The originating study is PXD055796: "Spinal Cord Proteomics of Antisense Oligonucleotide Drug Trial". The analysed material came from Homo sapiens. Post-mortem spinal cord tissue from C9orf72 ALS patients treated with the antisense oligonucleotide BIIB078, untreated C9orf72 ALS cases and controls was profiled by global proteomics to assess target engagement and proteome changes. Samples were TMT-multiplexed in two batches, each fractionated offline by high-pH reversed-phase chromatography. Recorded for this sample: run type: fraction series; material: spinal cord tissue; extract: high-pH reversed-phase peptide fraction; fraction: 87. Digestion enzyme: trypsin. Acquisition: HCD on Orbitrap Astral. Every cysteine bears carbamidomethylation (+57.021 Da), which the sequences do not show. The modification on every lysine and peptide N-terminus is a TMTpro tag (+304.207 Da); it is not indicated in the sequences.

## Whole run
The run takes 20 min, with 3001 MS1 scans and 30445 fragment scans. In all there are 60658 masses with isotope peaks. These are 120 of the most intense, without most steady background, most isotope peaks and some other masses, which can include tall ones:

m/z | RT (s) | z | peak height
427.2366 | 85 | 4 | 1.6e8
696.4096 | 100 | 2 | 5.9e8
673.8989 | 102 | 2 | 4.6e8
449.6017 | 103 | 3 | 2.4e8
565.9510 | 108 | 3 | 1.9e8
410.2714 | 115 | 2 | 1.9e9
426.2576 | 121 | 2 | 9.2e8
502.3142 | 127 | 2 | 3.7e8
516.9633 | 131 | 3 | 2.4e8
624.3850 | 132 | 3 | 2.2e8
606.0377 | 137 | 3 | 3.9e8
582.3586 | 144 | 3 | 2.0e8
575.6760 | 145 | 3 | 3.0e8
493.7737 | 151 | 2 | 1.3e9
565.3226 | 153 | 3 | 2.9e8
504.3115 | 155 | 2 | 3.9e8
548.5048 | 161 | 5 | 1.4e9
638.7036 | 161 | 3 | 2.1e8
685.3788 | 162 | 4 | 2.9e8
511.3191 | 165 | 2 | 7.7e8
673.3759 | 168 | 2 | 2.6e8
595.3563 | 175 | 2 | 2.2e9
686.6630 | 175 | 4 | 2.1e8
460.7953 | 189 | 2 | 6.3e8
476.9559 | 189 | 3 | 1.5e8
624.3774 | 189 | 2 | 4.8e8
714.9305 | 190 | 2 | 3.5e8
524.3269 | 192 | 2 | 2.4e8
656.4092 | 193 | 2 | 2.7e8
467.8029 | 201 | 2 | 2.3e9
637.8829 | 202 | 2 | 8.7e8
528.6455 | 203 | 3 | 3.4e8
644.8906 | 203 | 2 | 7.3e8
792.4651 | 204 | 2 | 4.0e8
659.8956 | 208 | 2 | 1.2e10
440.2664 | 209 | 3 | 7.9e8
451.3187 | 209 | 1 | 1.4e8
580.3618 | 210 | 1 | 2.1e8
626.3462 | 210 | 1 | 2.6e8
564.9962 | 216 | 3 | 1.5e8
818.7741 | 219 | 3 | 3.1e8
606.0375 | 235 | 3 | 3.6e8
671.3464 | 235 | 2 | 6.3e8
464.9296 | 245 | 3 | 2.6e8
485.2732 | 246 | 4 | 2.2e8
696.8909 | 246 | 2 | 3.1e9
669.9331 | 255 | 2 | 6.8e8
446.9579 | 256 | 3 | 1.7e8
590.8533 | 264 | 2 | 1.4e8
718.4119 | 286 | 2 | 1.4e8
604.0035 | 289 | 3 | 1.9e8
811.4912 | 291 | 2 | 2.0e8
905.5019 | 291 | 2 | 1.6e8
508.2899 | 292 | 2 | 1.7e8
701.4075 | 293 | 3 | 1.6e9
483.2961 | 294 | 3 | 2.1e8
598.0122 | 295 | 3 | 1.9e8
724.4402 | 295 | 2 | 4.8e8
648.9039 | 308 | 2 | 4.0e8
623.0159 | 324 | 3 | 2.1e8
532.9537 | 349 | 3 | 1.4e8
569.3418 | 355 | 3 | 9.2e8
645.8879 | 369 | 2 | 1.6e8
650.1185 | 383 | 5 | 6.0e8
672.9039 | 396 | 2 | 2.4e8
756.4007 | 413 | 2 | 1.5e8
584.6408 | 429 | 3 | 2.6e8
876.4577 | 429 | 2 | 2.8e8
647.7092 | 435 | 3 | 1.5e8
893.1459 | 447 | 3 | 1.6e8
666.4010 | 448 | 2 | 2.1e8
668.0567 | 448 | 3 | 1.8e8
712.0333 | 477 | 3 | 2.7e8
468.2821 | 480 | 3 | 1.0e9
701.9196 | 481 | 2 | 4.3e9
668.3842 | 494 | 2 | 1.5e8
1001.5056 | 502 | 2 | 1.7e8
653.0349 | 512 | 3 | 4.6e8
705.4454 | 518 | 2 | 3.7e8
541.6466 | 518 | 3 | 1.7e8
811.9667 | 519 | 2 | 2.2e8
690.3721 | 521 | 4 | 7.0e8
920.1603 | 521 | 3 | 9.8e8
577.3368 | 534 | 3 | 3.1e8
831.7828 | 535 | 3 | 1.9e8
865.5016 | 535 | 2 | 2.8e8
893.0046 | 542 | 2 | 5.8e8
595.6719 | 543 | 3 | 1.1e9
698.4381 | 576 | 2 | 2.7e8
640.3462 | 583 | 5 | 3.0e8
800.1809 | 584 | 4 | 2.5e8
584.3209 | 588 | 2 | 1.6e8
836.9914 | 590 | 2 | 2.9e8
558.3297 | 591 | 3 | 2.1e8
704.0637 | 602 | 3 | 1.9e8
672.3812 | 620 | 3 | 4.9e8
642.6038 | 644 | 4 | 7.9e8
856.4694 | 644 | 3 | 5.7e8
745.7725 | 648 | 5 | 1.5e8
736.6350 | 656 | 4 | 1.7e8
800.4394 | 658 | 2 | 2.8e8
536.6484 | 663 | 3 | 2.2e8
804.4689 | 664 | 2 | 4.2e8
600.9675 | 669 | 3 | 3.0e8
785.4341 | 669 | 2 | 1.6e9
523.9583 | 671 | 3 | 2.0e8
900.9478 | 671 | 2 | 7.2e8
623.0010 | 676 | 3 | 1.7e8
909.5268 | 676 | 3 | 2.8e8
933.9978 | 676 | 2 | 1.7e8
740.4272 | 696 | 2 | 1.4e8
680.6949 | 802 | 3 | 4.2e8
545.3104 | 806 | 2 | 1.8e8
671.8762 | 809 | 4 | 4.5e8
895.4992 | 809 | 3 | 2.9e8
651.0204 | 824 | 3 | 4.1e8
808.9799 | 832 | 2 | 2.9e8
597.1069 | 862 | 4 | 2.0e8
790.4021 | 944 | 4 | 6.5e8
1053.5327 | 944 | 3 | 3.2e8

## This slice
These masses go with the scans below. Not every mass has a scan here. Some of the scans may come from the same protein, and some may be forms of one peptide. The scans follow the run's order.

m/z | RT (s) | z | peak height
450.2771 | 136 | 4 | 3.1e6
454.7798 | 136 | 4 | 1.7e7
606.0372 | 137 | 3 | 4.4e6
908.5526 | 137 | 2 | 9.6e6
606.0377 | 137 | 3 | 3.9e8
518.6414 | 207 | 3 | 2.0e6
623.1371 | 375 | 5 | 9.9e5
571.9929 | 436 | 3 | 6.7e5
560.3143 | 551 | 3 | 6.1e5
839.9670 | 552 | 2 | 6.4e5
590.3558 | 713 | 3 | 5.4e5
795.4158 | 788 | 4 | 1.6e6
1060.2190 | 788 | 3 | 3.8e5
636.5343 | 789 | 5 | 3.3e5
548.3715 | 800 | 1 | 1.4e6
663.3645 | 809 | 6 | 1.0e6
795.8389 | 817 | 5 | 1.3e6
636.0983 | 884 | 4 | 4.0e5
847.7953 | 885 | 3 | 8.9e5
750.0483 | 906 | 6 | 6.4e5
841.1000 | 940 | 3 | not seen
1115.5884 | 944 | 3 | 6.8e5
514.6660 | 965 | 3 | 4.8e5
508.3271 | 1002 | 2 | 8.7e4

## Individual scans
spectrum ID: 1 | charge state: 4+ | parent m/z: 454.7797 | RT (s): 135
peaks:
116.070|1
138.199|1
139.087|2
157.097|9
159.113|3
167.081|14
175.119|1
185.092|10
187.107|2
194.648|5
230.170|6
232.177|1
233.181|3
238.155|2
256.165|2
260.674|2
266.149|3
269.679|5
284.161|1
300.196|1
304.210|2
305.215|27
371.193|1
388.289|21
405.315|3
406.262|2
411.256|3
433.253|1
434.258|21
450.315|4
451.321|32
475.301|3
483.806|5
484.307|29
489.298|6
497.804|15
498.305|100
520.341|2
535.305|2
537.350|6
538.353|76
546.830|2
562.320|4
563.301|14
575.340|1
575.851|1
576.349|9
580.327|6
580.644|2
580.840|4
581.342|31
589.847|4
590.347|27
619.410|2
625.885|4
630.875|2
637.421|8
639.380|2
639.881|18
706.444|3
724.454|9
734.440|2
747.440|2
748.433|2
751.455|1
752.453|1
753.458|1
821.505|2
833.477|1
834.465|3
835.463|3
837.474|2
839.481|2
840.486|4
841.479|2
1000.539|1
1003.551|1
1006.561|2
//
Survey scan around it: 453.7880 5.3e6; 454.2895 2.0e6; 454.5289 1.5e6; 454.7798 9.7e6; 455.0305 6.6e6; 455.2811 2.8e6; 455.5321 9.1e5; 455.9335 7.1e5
Top candidate: EEKPSVSK, 0.99
Protein: Band 4.1-like protein 2 (EPB41L2, O43491)
What each peak is:
m/z 451.321: y1
m/z 538.353: y2
m/z 269.679: y2^2
m/z 637.421: y3
m/z 724.454: y4
m/z 821.505: y5
m/z 411.256: y5^2
m/z 434.258: b1
m/z 563.301: b2
m/z 498.305: b3^2
m/z 546.830: b4^2
m/z 590.347: b5^2
m/z 639.881: b6^2
m/z 520.341: y2-H2O
m/z 260.674: y2-H2O^2
m/z 619.410: y3-H2O
m/z 706.444: y4-H2O
m/z 489.298: b3-H2O^2
m/z 581.342: b5-H2O^2
m/z 630.875: b6-H2O^2
m/z 406.262: a1
m/z 535.305: a2
m/z 157.097: internal PS-CO
m/z 159.113: internal SV-CO
m/z 167.081: internal PS-H2O
m/z 185.092: internal PS
m/z 187.107: internal SV
m/z 266.149: internal PSV-H2O
m/z 284.161: internal PSV
m/z 371.193: internal PSVS
m/z 305.215: whole tag

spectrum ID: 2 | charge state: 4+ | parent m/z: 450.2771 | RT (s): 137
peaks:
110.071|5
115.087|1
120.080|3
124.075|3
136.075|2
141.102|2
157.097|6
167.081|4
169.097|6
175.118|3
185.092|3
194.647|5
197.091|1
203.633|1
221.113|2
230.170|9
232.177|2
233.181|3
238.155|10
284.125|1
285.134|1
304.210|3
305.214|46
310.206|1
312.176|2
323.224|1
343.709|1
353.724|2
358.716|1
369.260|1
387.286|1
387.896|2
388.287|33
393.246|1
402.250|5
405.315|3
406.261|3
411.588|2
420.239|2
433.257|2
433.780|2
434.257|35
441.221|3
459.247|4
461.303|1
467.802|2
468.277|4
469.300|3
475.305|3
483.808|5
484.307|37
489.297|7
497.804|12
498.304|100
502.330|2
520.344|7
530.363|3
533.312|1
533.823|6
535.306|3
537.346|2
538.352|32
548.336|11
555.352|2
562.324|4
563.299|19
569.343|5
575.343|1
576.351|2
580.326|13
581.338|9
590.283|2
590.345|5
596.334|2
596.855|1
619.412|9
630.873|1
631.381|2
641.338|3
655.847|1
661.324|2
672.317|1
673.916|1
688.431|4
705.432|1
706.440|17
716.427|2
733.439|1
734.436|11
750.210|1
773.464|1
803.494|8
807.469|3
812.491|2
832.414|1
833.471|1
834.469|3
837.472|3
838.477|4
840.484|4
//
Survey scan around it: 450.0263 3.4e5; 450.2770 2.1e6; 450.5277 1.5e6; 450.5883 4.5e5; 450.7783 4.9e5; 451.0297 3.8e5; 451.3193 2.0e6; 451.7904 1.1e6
Against scan 1, the neutral mass is about 18.01 Da lighter. Shared peaks include that scan's b1, b2, b3^2 and b5^2. Shifted by that mass, divided by the ion's charge: scan 1's y2 to 520.344, y3 to 619.412, y4 to 706.440, y5 to 803.494, y5^2 to 402.250.
Top candidate: EEKPSVS(-18.01)K, 0.55 / EEKPS(-18.01)VSK, 0.25
Positional isomers that this scan does not fully resolve.
Protein: Band 4.1-like protein 2 (EPB41L2, O43491), if the peptide is right
What each peak is, taking the likeliest candidate:
m/z 520.344: y2
m/z 619.412: y3
m/z 310.206: y3^2
m/z 706.440: y4
m/z 353.724: y4^2
m/z 803.494: y5
m/z 402.250: y5^2
m/z 434.257: b1
m/z 563.299: b2
m/z 498.304: b3^2
m/z 590.345: b5^2
m/z 502.330: y2-H2O
m/z 688.431: y4-H2O
m/z 393.246: y5-H2O^2
m/z 673.916: y7-H2O^2
m/z 489.297: b3-H2O^2
m/z 581.338: b5-H2O^2
m/z 630.873: b6-H2O^2
m/z 406.261: a1
m/z 535.306: a2
m/z 305.214: whole tag

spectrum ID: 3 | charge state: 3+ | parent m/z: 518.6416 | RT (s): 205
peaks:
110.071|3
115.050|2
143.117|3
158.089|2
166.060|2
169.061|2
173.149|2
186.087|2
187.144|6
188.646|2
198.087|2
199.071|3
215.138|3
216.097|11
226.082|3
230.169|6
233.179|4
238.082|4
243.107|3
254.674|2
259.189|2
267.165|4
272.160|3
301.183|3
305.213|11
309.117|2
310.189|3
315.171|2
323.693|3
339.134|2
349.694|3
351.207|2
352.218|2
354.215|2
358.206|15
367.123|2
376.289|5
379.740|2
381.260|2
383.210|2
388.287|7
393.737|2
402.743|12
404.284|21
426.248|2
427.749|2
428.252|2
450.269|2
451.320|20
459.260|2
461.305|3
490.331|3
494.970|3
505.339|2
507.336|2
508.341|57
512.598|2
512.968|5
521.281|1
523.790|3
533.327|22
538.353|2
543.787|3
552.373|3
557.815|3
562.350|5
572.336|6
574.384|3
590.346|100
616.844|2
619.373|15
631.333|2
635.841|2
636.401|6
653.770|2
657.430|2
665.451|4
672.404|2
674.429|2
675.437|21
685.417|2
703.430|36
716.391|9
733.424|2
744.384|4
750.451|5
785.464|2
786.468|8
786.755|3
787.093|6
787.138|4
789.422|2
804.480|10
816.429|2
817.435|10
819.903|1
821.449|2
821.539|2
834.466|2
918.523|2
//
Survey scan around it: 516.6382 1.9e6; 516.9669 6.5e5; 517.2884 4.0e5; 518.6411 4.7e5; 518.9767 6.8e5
Top candidate: VEGITNQGK, 0.99
Protein: Ribosome-binding protein 1 (RRBP1, Q9P2E9)
What each peak is:
m/z 451.320: y1
m/z 508.341: y2
m/z 254.674: y2^2
m/z 636.401: y3
m/z 750.451: y4
m/z 426.248: y5^2
m/z 404.284: b1
m/z 533.327: b2
m/z 590.346: b3
m/z 703.430: b4
m/z 804.480: b5
m/z 918.523: b6
m/z 490.331: y2-H2O
m/z 619.373: y3-NH3
m/z 310.189: y3-NH3^2
m/z 733.424: y4-NH3
m/z 834.466: y5-NH3
m/z 572.336: b3-H2O
m/z 685.417: b4-H2O
m/z 786.468: b5-H2O
m/z 376.289: a1
m/z 562.350: a3
m/z 675.437: a4
m/z 512.968: precursor-NH3^3
m/z 186.087: internal QG
m/z 187.144: internal IT-CO
m/z 198.087: internal TN-H2O
m/z 215.138: internal IT
m/z 216.097: internal TN
m/z 243.107: internal NQ
m/z 272.160: internal GIT
m/z 305.213: whole tag

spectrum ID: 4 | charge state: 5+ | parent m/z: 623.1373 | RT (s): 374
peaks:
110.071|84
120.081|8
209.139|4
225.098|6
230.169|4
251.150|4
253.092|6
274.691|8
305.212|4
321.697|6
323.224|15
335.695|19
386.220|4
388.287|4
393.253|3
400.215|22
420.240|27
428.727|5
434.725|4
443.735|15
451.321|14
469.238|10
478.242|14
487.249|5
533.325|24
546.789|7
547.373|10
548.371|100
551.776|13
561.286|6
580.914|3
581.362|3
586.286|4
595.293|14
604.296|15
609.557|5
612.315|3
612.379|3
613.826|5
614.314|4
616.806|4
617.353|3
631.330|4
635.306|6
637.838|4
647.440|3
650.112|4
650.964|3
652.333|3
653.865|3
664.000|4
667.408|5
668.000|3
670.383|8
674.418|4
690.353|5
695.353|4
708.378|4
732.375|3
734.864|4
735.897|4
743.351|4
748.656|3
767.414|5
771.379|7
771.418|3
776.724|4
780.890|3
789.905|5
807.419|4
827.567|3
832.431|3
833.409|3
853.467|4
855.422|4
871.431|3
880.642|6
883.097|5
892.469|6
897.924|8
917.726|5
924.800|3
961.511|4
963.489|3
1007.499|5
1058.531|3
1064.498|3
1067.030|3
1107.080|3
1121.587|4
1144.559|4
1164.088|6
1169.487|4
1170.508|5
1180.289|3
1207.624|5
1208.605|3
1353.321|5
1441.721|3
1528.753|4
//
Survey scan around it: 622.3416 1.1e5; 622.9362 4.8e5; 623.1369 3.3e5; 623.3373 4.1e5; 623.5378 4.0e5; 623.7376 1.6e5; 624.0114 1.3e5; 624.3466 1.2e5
Top candidate: unassigned

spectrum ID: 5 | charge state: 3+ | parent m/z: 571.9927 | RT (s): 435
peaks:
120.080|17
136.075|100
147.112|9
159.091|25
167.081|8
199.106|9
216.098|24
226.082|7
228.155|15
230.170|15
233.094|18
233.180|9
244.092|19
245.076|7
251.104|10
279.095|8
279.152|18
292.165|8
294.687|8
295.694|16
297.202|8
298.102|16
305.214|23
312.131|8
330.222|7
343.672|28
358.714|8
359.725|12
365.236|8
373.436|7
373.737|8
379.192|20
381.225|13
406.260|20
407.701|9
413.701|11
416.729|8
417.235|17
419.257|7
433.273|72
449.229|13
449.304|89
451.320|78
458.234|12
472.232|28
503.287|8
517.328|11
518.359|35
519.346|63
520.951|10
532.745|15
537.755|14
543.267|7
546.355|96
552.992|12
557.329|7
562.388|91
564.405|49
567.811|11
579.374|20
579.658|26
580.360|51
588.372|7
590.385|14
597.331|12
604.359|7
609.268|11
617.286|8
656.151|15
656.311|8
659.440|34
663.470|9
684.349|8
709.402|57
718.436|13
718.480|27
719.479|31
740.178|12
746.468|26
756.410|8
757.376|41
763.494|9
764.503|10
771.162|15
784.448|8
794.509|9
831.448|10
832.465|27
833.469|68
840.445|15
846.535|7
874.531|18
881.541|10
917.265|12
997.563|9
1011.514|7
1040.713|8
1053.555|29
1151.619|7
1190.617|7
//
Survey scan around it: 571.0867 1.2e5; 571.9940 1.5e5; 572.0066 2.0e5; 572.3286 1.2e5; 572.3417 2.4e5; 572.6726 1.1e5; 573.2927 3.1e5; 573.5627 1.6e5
Top candidate: QLLSQMEEK, 0.99
Protein: Golgin subfamily A member 4 (GOLGA4, Q13439)
What each peak is:
m/z 451.320: y1
m/z 580.360: y2
m/z 709.402: y3
m/z 840.445: y4
m/z 433.273: b1
m/z 546.355: b2
m/z 659.440: b3
m/z 746.468: b4
m/z 874.531: b5
m/z 518.359: a2
m/z 718.480: a4
m/z 846.535: a5
m/z 305.214: whole tag

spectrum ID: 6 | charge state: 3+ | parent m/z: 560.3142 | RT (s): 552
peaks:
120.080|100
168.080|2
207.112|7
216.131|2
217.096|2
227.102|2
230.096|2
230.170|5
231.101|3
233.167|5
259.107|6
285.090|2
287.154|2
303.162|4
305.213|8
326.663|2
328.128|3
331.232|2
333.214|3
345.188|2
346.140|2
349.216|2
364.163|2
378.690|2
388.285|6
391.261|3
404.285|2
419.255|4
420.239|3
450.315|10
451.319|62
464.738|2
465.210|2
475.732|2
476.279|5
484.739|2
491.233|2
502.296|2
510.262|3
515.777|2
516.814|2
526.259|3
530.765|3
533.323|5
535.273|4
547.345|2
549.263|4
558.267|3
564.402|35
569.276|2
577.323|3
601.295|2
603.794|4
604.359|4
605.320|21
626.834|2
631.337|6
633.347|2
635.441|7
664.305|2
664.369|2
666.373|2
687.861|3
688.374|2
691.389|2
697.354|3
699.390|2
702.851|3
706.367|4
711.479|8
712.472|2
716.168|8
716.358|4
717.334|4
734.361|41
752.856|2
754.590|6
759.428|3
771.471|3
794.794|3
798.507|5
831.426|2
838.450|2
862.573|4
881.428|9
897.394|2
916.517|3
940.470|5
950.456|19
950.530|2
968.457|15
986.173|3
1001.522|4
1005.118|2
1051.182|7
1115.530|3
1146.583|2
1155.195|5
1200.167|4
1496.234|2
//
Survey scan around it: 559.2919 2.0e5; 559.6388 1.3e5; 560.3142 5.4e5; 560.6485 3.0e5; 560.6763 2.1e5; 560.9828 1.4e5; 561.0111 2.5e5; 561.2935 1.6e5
Top candidate: NGEEFSFLK, 0.99
Protein: Neuroserpin (SERPINI1, Q99574)
What each peak is:
m/z 451.319: y1
m/z 564.402: y2
m/z 711.479: y3
m/z 798.507: y4
m/z 419.255: b1
m/z 476.279: b2
m/z 605.320: b3
m/z 734.361: b4
m/z 881.428: b5
m/z 968.457: b6
m/z 1115.530: b7
m/z 716.358: b4-H2O
m/z 717.334: b4-NH3
m/z 950.456: b6-H2O
m/z 391.261: a1
m/z 577.323: a3
m/z 706.367: a4
m/z 940.470: a6
m/z 120.080: Imm-F
m/z 305.213: whole tag

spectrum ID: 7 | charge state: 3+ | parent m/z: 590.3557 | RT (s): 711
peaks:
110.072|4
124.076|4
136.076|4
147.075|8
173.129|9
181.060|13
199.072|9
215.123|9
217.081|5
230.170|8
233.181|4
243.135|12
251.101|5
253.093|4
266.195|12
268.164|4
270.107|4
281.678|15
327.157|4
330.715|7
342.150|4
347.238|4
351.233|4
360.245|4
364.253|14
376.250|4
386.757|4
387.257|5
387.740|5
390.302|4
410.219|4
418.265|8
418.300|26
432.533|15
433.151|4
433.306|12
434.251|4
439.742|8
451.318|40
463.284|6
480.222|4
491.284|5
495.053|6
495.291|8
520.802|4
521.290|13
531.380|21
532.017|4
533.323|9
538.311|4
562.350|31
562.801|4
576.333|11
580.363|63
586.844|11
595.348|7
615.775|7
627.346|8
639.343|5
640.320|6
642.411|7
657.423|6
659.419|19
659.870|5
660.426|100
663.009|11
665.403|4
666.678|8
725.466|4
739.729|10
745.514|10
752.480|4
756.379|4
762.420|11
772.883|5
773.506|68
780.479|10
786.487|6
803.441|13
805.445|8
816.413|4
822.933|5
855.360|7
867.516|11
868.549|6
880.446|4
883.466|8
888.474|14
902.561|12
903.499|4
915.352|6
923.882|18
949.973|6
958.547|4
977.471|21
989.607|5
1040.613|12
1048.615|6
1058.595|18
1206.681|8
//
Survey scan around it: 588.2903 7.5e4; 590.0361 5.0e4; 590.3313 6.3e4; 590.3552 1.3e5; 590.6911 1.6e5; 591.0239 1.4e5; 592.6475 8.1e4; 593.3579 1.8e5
Top candidate: ILELESSLEK, 0.99
Protein: Golgin subfamily A member 4 (GOLGA4, Q13439)
What each peak is:
m/z 451.318: y1
m/z 580.363: y2
m/z 780.479: y4
m/z 867.516: y5
m/z 434.251: y5^2
m/z 418.300: b1
m/z 531.380: b2
m/z 660.426: b3
m/z 773.506: b4
m/z 902.561: b5
m/z 433.306: y1-H2O
m/z 562.350: y2-H2O
m/z 281.678: y2-H2O^2
m/z 642.411: b3-H2O
m/z 1058.595: b7-H2O
m/z 390.302: a1
m/z 745.514: a4
m/z 199.072: internal ES-H2O
m/z 217.081: internal ES
m/z 243.135: internal LE

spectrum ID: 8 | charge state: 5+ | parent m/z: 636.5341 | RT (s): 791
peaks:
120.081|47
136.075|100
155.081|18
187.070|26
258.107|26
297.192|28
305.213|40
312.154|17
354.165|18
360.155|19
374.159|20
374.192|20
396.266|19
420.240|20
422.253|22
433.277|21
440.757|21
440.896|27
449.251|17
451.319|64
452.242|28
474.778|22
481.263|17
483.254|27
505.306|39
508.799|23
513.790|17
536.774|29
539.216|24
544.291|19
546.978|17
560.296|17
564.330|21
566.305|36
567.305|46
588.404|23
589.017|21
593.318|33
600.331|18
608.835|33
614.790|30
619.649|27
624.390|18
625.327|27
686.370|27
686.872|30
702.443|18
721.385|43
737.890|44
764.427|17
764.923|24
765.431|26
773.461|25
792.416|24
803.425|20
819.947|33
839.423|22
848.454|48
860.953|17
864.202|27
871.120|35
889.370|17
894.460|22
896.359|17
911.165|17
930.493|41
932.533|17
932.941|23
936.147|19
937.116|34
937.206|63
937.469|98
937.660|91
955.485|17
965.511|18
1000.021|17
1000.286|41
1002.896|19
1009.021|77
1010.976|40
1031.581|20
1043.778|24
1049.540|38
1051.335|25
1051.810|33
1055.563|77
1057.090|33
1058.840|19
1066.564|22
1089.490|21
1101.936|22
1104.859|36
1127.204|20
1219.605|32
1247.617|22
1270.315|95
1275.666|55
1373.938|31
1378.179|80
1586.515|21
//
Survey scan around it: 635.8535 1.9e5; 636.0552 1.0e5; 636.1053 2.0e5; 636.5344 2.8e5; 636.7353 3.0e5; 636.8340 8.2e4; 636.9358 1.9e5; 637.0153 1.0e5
Top candidate: DFPGAAGEISAYGPGLVSIAVVQDGDGRR, 0.90
Protein: Band 4.1-like protein 2 (EPB41L2, O43491)
What each peak is:
m/z 560.296: y5
m/z 536.774: y10^2
m/z 593.318: y11^2
m/z 686.370: y13^2
m/z 819.947: y16^2
m/z 546.978: y16^3
m/z 848.454: y17^2
m/z 965.511: y19^2
m/z 1009.021: y20^2
m/z 420.240: b1
m/z 567.305: b2
m/z 721.385: b4
m/z 792.416: b5
m/z 1049.540: b8
m/z 1000.021: y20-H2O^2
m/z 764.427: a5
m/z 258.107: internal AGE
m/z 120.081: Imm-F
m/z 136.075: Imm-Y
m/z 305.213: whole tag
m/z 686.872: y13^2 isotope

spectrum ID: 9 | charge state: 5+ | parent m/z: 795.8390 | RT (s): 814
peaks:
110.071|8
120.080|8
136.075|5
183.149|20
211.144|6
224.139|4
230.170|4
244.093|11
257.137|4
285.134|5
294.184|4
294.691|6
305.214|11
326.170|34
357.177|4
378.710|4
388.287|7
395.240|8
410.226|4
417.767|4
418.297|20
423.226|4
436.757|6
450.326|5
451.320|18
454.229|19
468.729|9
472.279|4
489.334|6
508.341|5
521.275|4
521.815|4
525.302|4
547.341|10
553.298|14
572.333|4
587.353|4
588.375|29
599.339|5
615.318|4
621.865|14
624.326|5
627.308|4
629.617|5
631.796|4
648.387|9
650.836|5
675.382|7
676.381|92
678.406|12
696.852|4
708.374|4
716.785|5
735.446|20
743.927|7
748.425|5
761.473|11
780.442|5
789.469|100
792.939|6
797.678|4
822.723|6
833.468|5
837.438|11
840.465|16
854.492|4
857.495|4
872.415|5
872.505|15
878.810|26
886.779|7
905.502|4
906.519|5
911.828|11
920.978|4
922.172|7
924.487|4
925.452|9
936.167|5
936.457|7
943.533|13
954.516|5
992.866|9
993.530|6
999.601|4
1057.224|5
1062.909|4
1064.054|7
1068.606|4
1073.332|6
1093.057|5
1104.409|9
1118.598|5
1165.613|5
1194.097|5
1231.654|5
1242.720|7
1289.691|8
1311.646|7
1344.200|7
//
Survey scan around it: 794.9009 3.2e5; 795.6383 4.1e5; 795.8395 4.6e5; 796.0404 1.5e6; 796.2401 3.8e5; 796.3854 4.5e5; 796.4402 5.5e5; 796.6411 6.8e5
Top candidate: IEEIPLDQVDIDKENEMLVTVAHFHK, 0.99
Protein: Ubiquitin carboxyl-terminal hydrolase 7 (USP7, Q93009)
What each peak is:
m/z 451.320: y1
m/z 588.375: y2
m/z 294.691: y2^2
m/z 735.446: y3
m/z 872.505: y4
m/z 436.757: y4^2
m/z 943.533: y5
m/z 472.279: y5^2
m/z 521.815: y6^2
m/z 572.333: y7^2
m/z 1242.720: y8
m/z 621.865: y8^2
m/z 678.406: y9^2
m/z 743.927: y10^2
m/z 840.465: y16^3
m/z 878.810: y17^3
m/z 911.828: y18^3
m/z 954.516: y19^3
m/z 992.866: y20^3
m/z 1062.909: y22^3
m/z 418.297: b1
m/z 547.341: b2
m/z 676.381: b3
m/z 789.469: b4
m/z 999.601: b6
m/z 854.492: y4-H2O
m/z 920.978: y13-H2O^2
m/z 648.387: a3
m/z 761.473: a4
m/z 183.149: internal IP-CO
m/z 211.144: internal IP
m/z 244.093: internal DQ
m/z 257.137: internal HF-CO
m/z 285.134: internal HF
m/z 326.170: internal PLD
m/z 357.177: internal LDQ
m/z 454.229: internal PLDQ
m/z 553.298: internal PLDQV
m/z 110.071: Imm-H
m/z 120.080: Imm-F
m/z 305.214: whole tag

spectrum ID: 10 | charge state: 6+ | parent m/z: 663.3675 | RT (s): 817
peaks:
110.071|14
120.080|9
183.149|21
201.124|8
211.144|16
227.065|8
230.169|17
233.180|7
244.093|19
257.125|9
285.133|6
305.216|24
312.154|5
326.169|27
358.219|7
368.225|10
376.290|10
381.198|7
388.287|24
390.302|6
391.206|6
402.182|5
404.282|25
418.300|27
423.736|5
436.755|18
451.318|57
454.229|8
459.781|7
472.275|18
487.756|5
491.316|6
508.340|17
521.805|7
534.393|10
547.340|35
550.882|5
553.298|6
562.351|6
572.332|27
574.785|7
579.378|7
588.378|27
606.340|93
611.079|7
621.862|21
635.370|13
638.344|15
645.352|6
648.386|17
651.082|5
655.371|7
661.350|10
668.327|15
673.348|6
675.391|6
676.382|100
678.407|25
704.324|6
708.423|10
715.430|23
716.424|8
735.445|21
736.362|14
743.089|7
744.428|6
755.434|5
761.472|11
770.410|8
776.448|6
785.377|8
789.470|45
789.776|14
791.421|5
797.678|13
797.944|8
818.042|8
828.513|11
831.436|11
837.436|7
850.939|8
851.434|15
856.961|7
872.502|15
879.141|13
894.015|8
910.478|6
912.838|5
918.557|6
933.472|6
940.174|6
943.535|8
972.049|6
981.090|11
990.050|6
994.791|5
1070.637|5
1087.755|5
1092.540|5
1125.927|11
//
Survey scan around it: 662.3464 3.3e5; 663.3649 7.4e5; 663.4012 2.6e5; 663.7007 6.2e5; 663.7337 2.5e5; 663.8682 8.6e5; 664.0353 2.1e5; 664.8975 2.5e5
The same neutral mass as scan 9, at another charge and at about the same time. The peaks in common include that scan's y4, y4^2, y5, y5^2, y6^2, y7^2, y8^2 and y9^2.
Top candidate: IEEIPLDQVDIDKENEMLVTVAHFHK, 0.99
Protein: Ubiquitin carboxyl-terminal hydrolase 7 (USP7, Q93009)
What each peak is:
m/z 451.318: y1
m/z 588.378: y2
m/z 735.445: y3
m/z 368.225: y3^2
m/z 872.502: y4
m/z 436.755: y4^2
m/z 943.535: y5
m/z 472.275: y5^2
m/z 521.805: y6^2
m/z 572.332: y7^2
m/z 621.862: y8^2
m/z 678.407: y9^2
m/z 418.300: b1
m/z 547.340: b2
m/z 676.382: b3
m/z 789.470: b4
m/z 856.961: y12-NH3^2
m/z 390.302: a1
m/z 648.386: a3
m/z 761.472: a4
m/z 326.169: internal PLD
m/z 454.229: internal PLDQ
m/z 553.298: internal PLDQV
m/z 668.327: internal PLDQVD
m/z 776.448: internal DIDK
m/z 791.421: internal DKEN
m/z 110.071: Imm-H
m/z 120.080: Imm-F
m/z 305.216: whole tag

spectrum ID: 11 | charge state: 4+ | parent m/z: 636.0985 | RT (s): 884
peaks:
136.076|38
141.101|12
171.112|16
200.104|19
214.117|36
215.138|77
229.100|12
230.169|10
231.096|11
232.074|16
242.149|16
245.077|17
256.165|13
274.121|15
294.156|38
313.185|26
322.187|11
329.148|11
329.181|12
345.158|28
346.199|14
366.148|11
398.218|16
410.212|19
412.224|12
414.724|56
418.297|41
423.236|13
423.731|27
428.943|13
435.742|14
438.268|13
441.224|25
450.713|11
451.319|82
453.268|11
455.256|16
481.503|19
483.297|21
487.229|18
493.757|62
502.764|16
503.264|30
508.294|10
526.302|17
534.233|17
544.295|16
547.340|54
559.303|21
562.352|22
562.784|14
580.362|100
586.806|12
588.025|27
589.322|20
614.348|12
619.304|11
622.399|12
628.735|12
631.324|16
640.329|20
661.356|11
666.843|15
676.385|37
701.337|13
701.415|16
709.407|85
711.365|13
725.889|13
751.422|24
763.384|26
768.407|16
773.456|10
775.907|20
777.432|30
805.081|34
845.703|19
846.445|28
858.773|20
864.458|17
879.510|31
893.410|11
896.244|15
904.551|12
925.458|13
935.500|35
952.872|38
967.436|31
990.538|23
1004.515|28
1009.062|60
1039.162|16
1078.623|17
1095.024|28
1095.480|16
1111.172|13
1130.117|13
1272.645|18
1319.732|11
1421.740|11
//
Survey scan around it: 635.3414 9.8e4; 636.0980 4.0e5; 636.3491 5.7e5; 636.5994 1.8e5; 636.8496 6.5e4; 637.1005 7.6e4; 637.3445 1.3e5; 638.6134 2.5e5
Top candidate: LEETSACLAAALQAVEEK, 0.99
Protein: Caskin-1 (CASKIN1, Q8WXD9)
What each peak is:
m/z 451.319: y1
m/z 580.362: y2
m/z 709.407: y3
m/z 879.510: y5
m/z 418.297: b1
m/z 547.340: b2
m/z 676.385: b3
m/z 777.432: b4
m/z 864.458: b5
m/z 935.500: b6
m/z 1421.740: b11
m/z 562.352: y2-H2O
m/z 346.199: y3-H2O^2
m/z 990.538: y6-NH3
m/z 846.445: b5-H2O
m/z 214.117: internal AAA
m/z 256.165: internal LAA
m/z 313.185: internal ALQ
m/z 345.158: internal ACL

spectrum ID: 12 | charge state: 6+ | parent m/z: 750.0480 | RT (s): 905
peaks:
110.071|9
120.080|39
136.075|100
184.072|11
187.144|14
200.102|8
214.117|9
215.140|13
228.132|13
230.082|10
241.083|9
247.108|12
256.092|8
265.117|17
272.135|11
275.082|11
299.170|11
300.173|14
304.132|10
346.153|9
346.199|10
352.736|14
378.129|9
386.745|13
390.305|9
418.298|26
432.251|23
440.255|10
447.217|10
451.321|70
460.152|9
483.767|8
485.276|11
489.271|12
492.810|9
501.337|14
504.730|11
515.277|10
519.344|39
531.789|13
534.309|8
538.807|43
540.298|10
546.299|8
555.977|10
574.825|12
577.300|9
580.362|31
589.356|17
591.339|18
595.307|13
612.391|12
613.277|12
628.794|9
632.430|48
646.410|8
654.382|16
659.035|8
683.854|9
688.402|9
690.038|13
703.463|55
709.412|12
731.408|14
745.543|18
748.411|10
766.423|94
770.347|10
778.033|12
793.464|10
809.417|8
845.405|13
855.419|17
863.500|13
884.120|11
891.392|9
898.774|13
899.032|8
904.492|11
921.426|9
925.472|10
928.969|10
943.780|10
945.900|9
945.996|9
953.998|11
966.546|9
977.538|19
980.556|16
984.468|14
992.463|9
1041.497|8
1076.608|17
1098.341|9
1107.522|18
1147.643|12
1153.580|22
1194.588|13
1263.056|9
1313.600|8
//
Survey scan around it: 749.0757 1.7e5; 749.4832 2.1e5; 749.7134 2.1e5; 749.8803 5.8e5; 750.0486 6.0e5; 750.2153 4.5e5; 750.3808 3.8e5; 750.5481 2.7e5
Top candidate: LTLACGGVALNSFDDLSPDCLGHAGLVYEYTLGEEK with an M+2 precursor, 0.90
Protein: T-complex protein 1 subunit zeta (CCT6A, P40227)
What each peak is:
m/z 451.321: y1
m/z 580.362: y2
m/z 766.423: y4
m/z 440.255: y5^2
m/z 980.556: y6
m/z 418.298: b1
m/z 519.344: b2
m/z 632.430: b3
m/z 703.463: b4
m/z 863.500: b5
m/z 977.538: b7
m/z 1076.608: b8
m/z 1147.643: b9
m/z 346.199: y3-H2O^2
m/z 748.411: y4-H2O
m/z 501.337: b2-H2O
m/z 390.305: a1
m/z 187.144: internal TL-CO
m/z 214.117: internal GGV
m/z 215.140: internal TL
m/z 228.132: internal LN
m/z 247.108: internal YT-H2O
m/z 265.117: internal YT
m/z 275.082: internal CGG
m/z 299.170: internal ALN
m/z 378.129: internal FDD
m/z 460.152: internal SPDC
m/z 110.071: Imm-H
m/z 120.080: Imm-F
m/z 136.075: Imm-Y

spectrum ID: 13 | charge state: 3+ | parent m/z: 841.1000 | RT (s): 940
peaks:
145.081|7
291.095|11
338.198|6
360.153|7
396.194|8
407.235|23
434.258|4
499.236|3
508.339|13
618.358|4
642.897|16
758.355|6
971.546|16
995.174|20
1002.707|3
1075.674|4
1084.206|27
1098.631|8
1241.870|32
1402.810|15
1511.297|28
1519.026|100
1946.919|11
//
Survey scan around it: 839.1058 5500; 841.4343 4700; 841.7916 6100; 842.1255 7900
Top candidate: unknown

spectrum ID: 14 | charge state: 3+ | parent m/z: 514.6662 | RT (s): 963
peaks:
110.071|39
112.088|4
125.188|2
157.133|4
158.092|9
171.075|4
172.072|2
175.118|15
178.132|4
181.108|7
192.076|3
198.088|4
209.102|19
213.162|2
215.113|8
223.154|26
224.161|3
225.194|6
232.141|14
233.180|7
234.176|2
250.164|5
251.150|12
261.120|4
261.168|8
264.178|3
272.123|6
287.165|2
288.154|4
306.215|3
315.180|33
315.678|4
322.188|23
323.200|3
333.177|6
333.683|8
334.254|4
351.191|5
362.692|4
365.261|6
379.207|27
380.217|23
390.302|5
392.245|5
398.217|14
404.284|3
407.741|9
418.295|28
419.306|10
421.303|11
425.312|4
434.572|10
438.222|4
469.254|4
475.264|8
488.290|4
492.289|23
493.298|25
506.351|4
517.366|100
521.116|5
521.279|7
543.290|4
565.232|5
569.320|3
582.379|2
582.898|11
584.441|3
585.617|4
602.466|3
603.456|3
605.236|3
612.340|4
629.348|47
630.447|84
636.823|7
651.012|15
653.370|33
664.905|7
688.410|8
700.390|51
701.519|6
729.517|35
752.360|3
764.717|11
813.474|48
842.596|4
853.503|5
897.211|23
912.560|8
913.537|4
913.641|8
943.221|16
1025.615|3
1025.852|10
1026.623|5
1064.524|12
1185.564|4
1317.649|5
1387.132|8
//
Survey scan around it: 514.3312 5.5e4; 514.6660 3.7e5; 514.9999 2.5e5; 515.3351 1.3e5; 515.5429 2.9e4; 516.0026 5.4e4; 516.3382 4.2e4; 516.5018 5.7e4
Top candidate: LVLVLAHLFGR, 0.99
Protein: Probable ATP-dependent RNA helicase DDX60 (DDX60, Q8IY21)
What each peak is:
m/z 175.118: y1
m/z 232.141: y2
m/z 379.207: y3
m/z 492.289: y4
m/z 629.348: y5
m/z 315.180: y5^2
m/z 700.390: y6
m/z 813.474: y7
m/z 912.560: y8
m/z 1025.615: y9
m/z 418.295: b1
m/z 517.366: b2
m/z 630.447: b3
m/z 729.517: b4
m/z 842.596: b5
m/z 913.641: b6
m/z 158.092: y1-NH3
m/z 215.113: y2-NH3
m/z 475.264: y4-NH3
m/z 390.302: a1
m/z 602.466: a3
m/z 701.519: a4
m/z 181.108: internal AH-CO
m/z 209.102: internal AH
m/z 223.154: internal HL-CO
m/z 251.150: internal HL
m/z 322.188: internal LAH
m/z 398.217: internal HLF
m/z 425.312: internal VLVL
m/z 469.254: internal AHLF
m/z 110.071: Imm-H
m/z 112.088: Imm-R-NH3

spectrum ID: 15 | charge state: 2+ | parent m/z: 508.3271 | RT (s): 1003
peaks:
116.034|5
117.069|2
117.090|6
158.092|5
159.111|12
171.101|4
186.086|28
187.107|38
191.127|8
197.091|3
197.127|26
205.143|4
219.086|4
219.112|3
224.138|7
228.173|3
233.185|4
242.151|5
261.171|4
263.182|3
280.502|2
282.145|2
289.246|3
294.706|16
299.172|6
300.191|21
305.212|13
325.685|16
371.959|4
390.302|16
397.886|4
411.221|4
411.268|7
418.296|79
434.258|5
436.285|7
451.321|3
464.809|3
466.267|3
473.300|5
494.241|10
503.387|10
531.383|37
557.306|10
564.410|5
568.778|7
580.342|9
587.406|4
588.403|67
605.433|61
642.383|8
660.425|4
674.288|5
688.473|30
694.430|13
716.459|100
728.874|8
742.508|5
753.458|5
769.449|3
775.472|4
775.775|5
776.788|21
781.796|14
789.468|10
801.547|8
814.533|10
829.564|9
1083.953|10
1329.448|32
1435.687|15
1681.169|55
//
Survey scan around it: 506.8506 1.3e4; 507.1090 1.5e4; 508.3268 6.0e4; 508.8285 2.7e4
Top candidate: unassigned

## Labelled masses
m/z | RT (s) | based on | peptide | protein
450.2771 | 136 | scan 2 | EEKPSVS(-18.01)K (uncertain) | EPB41L2, if the peptide is right
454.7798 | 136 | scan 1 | EEKPSVSK | EPB41L2
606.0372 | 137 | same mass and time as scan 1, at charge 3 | EEKPSVSK | EPB41L2
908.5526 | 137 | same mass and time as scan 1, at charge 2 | EEKPSVSK | EPB41L2
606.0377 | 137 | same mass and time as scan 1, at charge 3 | EEKPSVSK | EPB41L2
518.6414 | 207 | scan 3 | VEGITNQGK | RRBP1
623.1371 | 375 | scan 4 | unknown | -
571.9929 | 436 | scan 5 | QLLSQMEEK | GOLGA4
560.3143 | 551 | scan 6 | NGEEFSFLK | SERPINI1
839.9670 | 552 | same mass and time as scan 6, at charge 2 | NGEEFSFLK | SERPINI1
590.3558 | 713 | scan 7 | ILELESSLEK | GOLGA4
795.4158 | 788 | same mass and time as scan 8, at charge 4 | DFPGAAGEISAYGPGLVSIAVVQDGDGRR | EPB41L2
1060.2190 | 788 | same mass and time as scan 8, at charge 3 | DFPGAAGEISAYGPGLVSIAVVQDGDGRR | EPB41L2
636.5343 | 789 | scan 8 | DFPGAAGEISAYGPGLVSIAVVQDGDGRR | EPB41L2
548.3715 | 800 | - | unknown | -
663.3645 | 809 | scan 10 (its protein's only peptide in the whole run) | IEEIPLDQVDIDKENEMLVTVAHFHK | USP7 (rests on one peptide)
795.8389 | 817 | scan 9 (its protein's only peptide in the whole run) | IEEIPLDQVDIDKENEMLVTVAHFHK | USP7 (rests on one peptide)
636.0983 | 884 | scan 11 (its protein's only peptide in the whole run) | LEETSACLAAALQAVEEK | CASKIN1 (rests on one peptide)
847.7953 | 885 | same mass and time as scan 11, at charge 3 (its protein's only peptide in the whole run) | LEETSACLAAALQAVEEK | CASKIN1 (rests on one peptide)
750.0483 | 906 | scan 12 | LTLACGGVALNSFDDLSPDCLGHAGLVYEYTLGEEK with an M+2 precursor | CCT6A
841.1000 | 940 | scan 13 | unknown | -
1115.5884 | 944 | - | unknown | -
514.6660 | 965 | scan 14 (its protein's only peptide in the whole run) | LVLVLAHLFGR | DDX60 (rests on one peptide)
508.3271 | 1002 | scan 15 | unknown | -

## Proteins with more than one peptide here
- Scans 1 and 8: 2 peptides of Band 4.1-like protein 2 (EPB41L2, O43491). These scans cover residues 145-152 and 566-594 of its 1005 residues. Scan 2 may belong here too.
- Scans 5 and 7: 2 peptides of Golgin subfamily A member 4 (GOLGA4, Q13439). These scans cover residues 569-578 and 1654-1662 of its 2230 residues.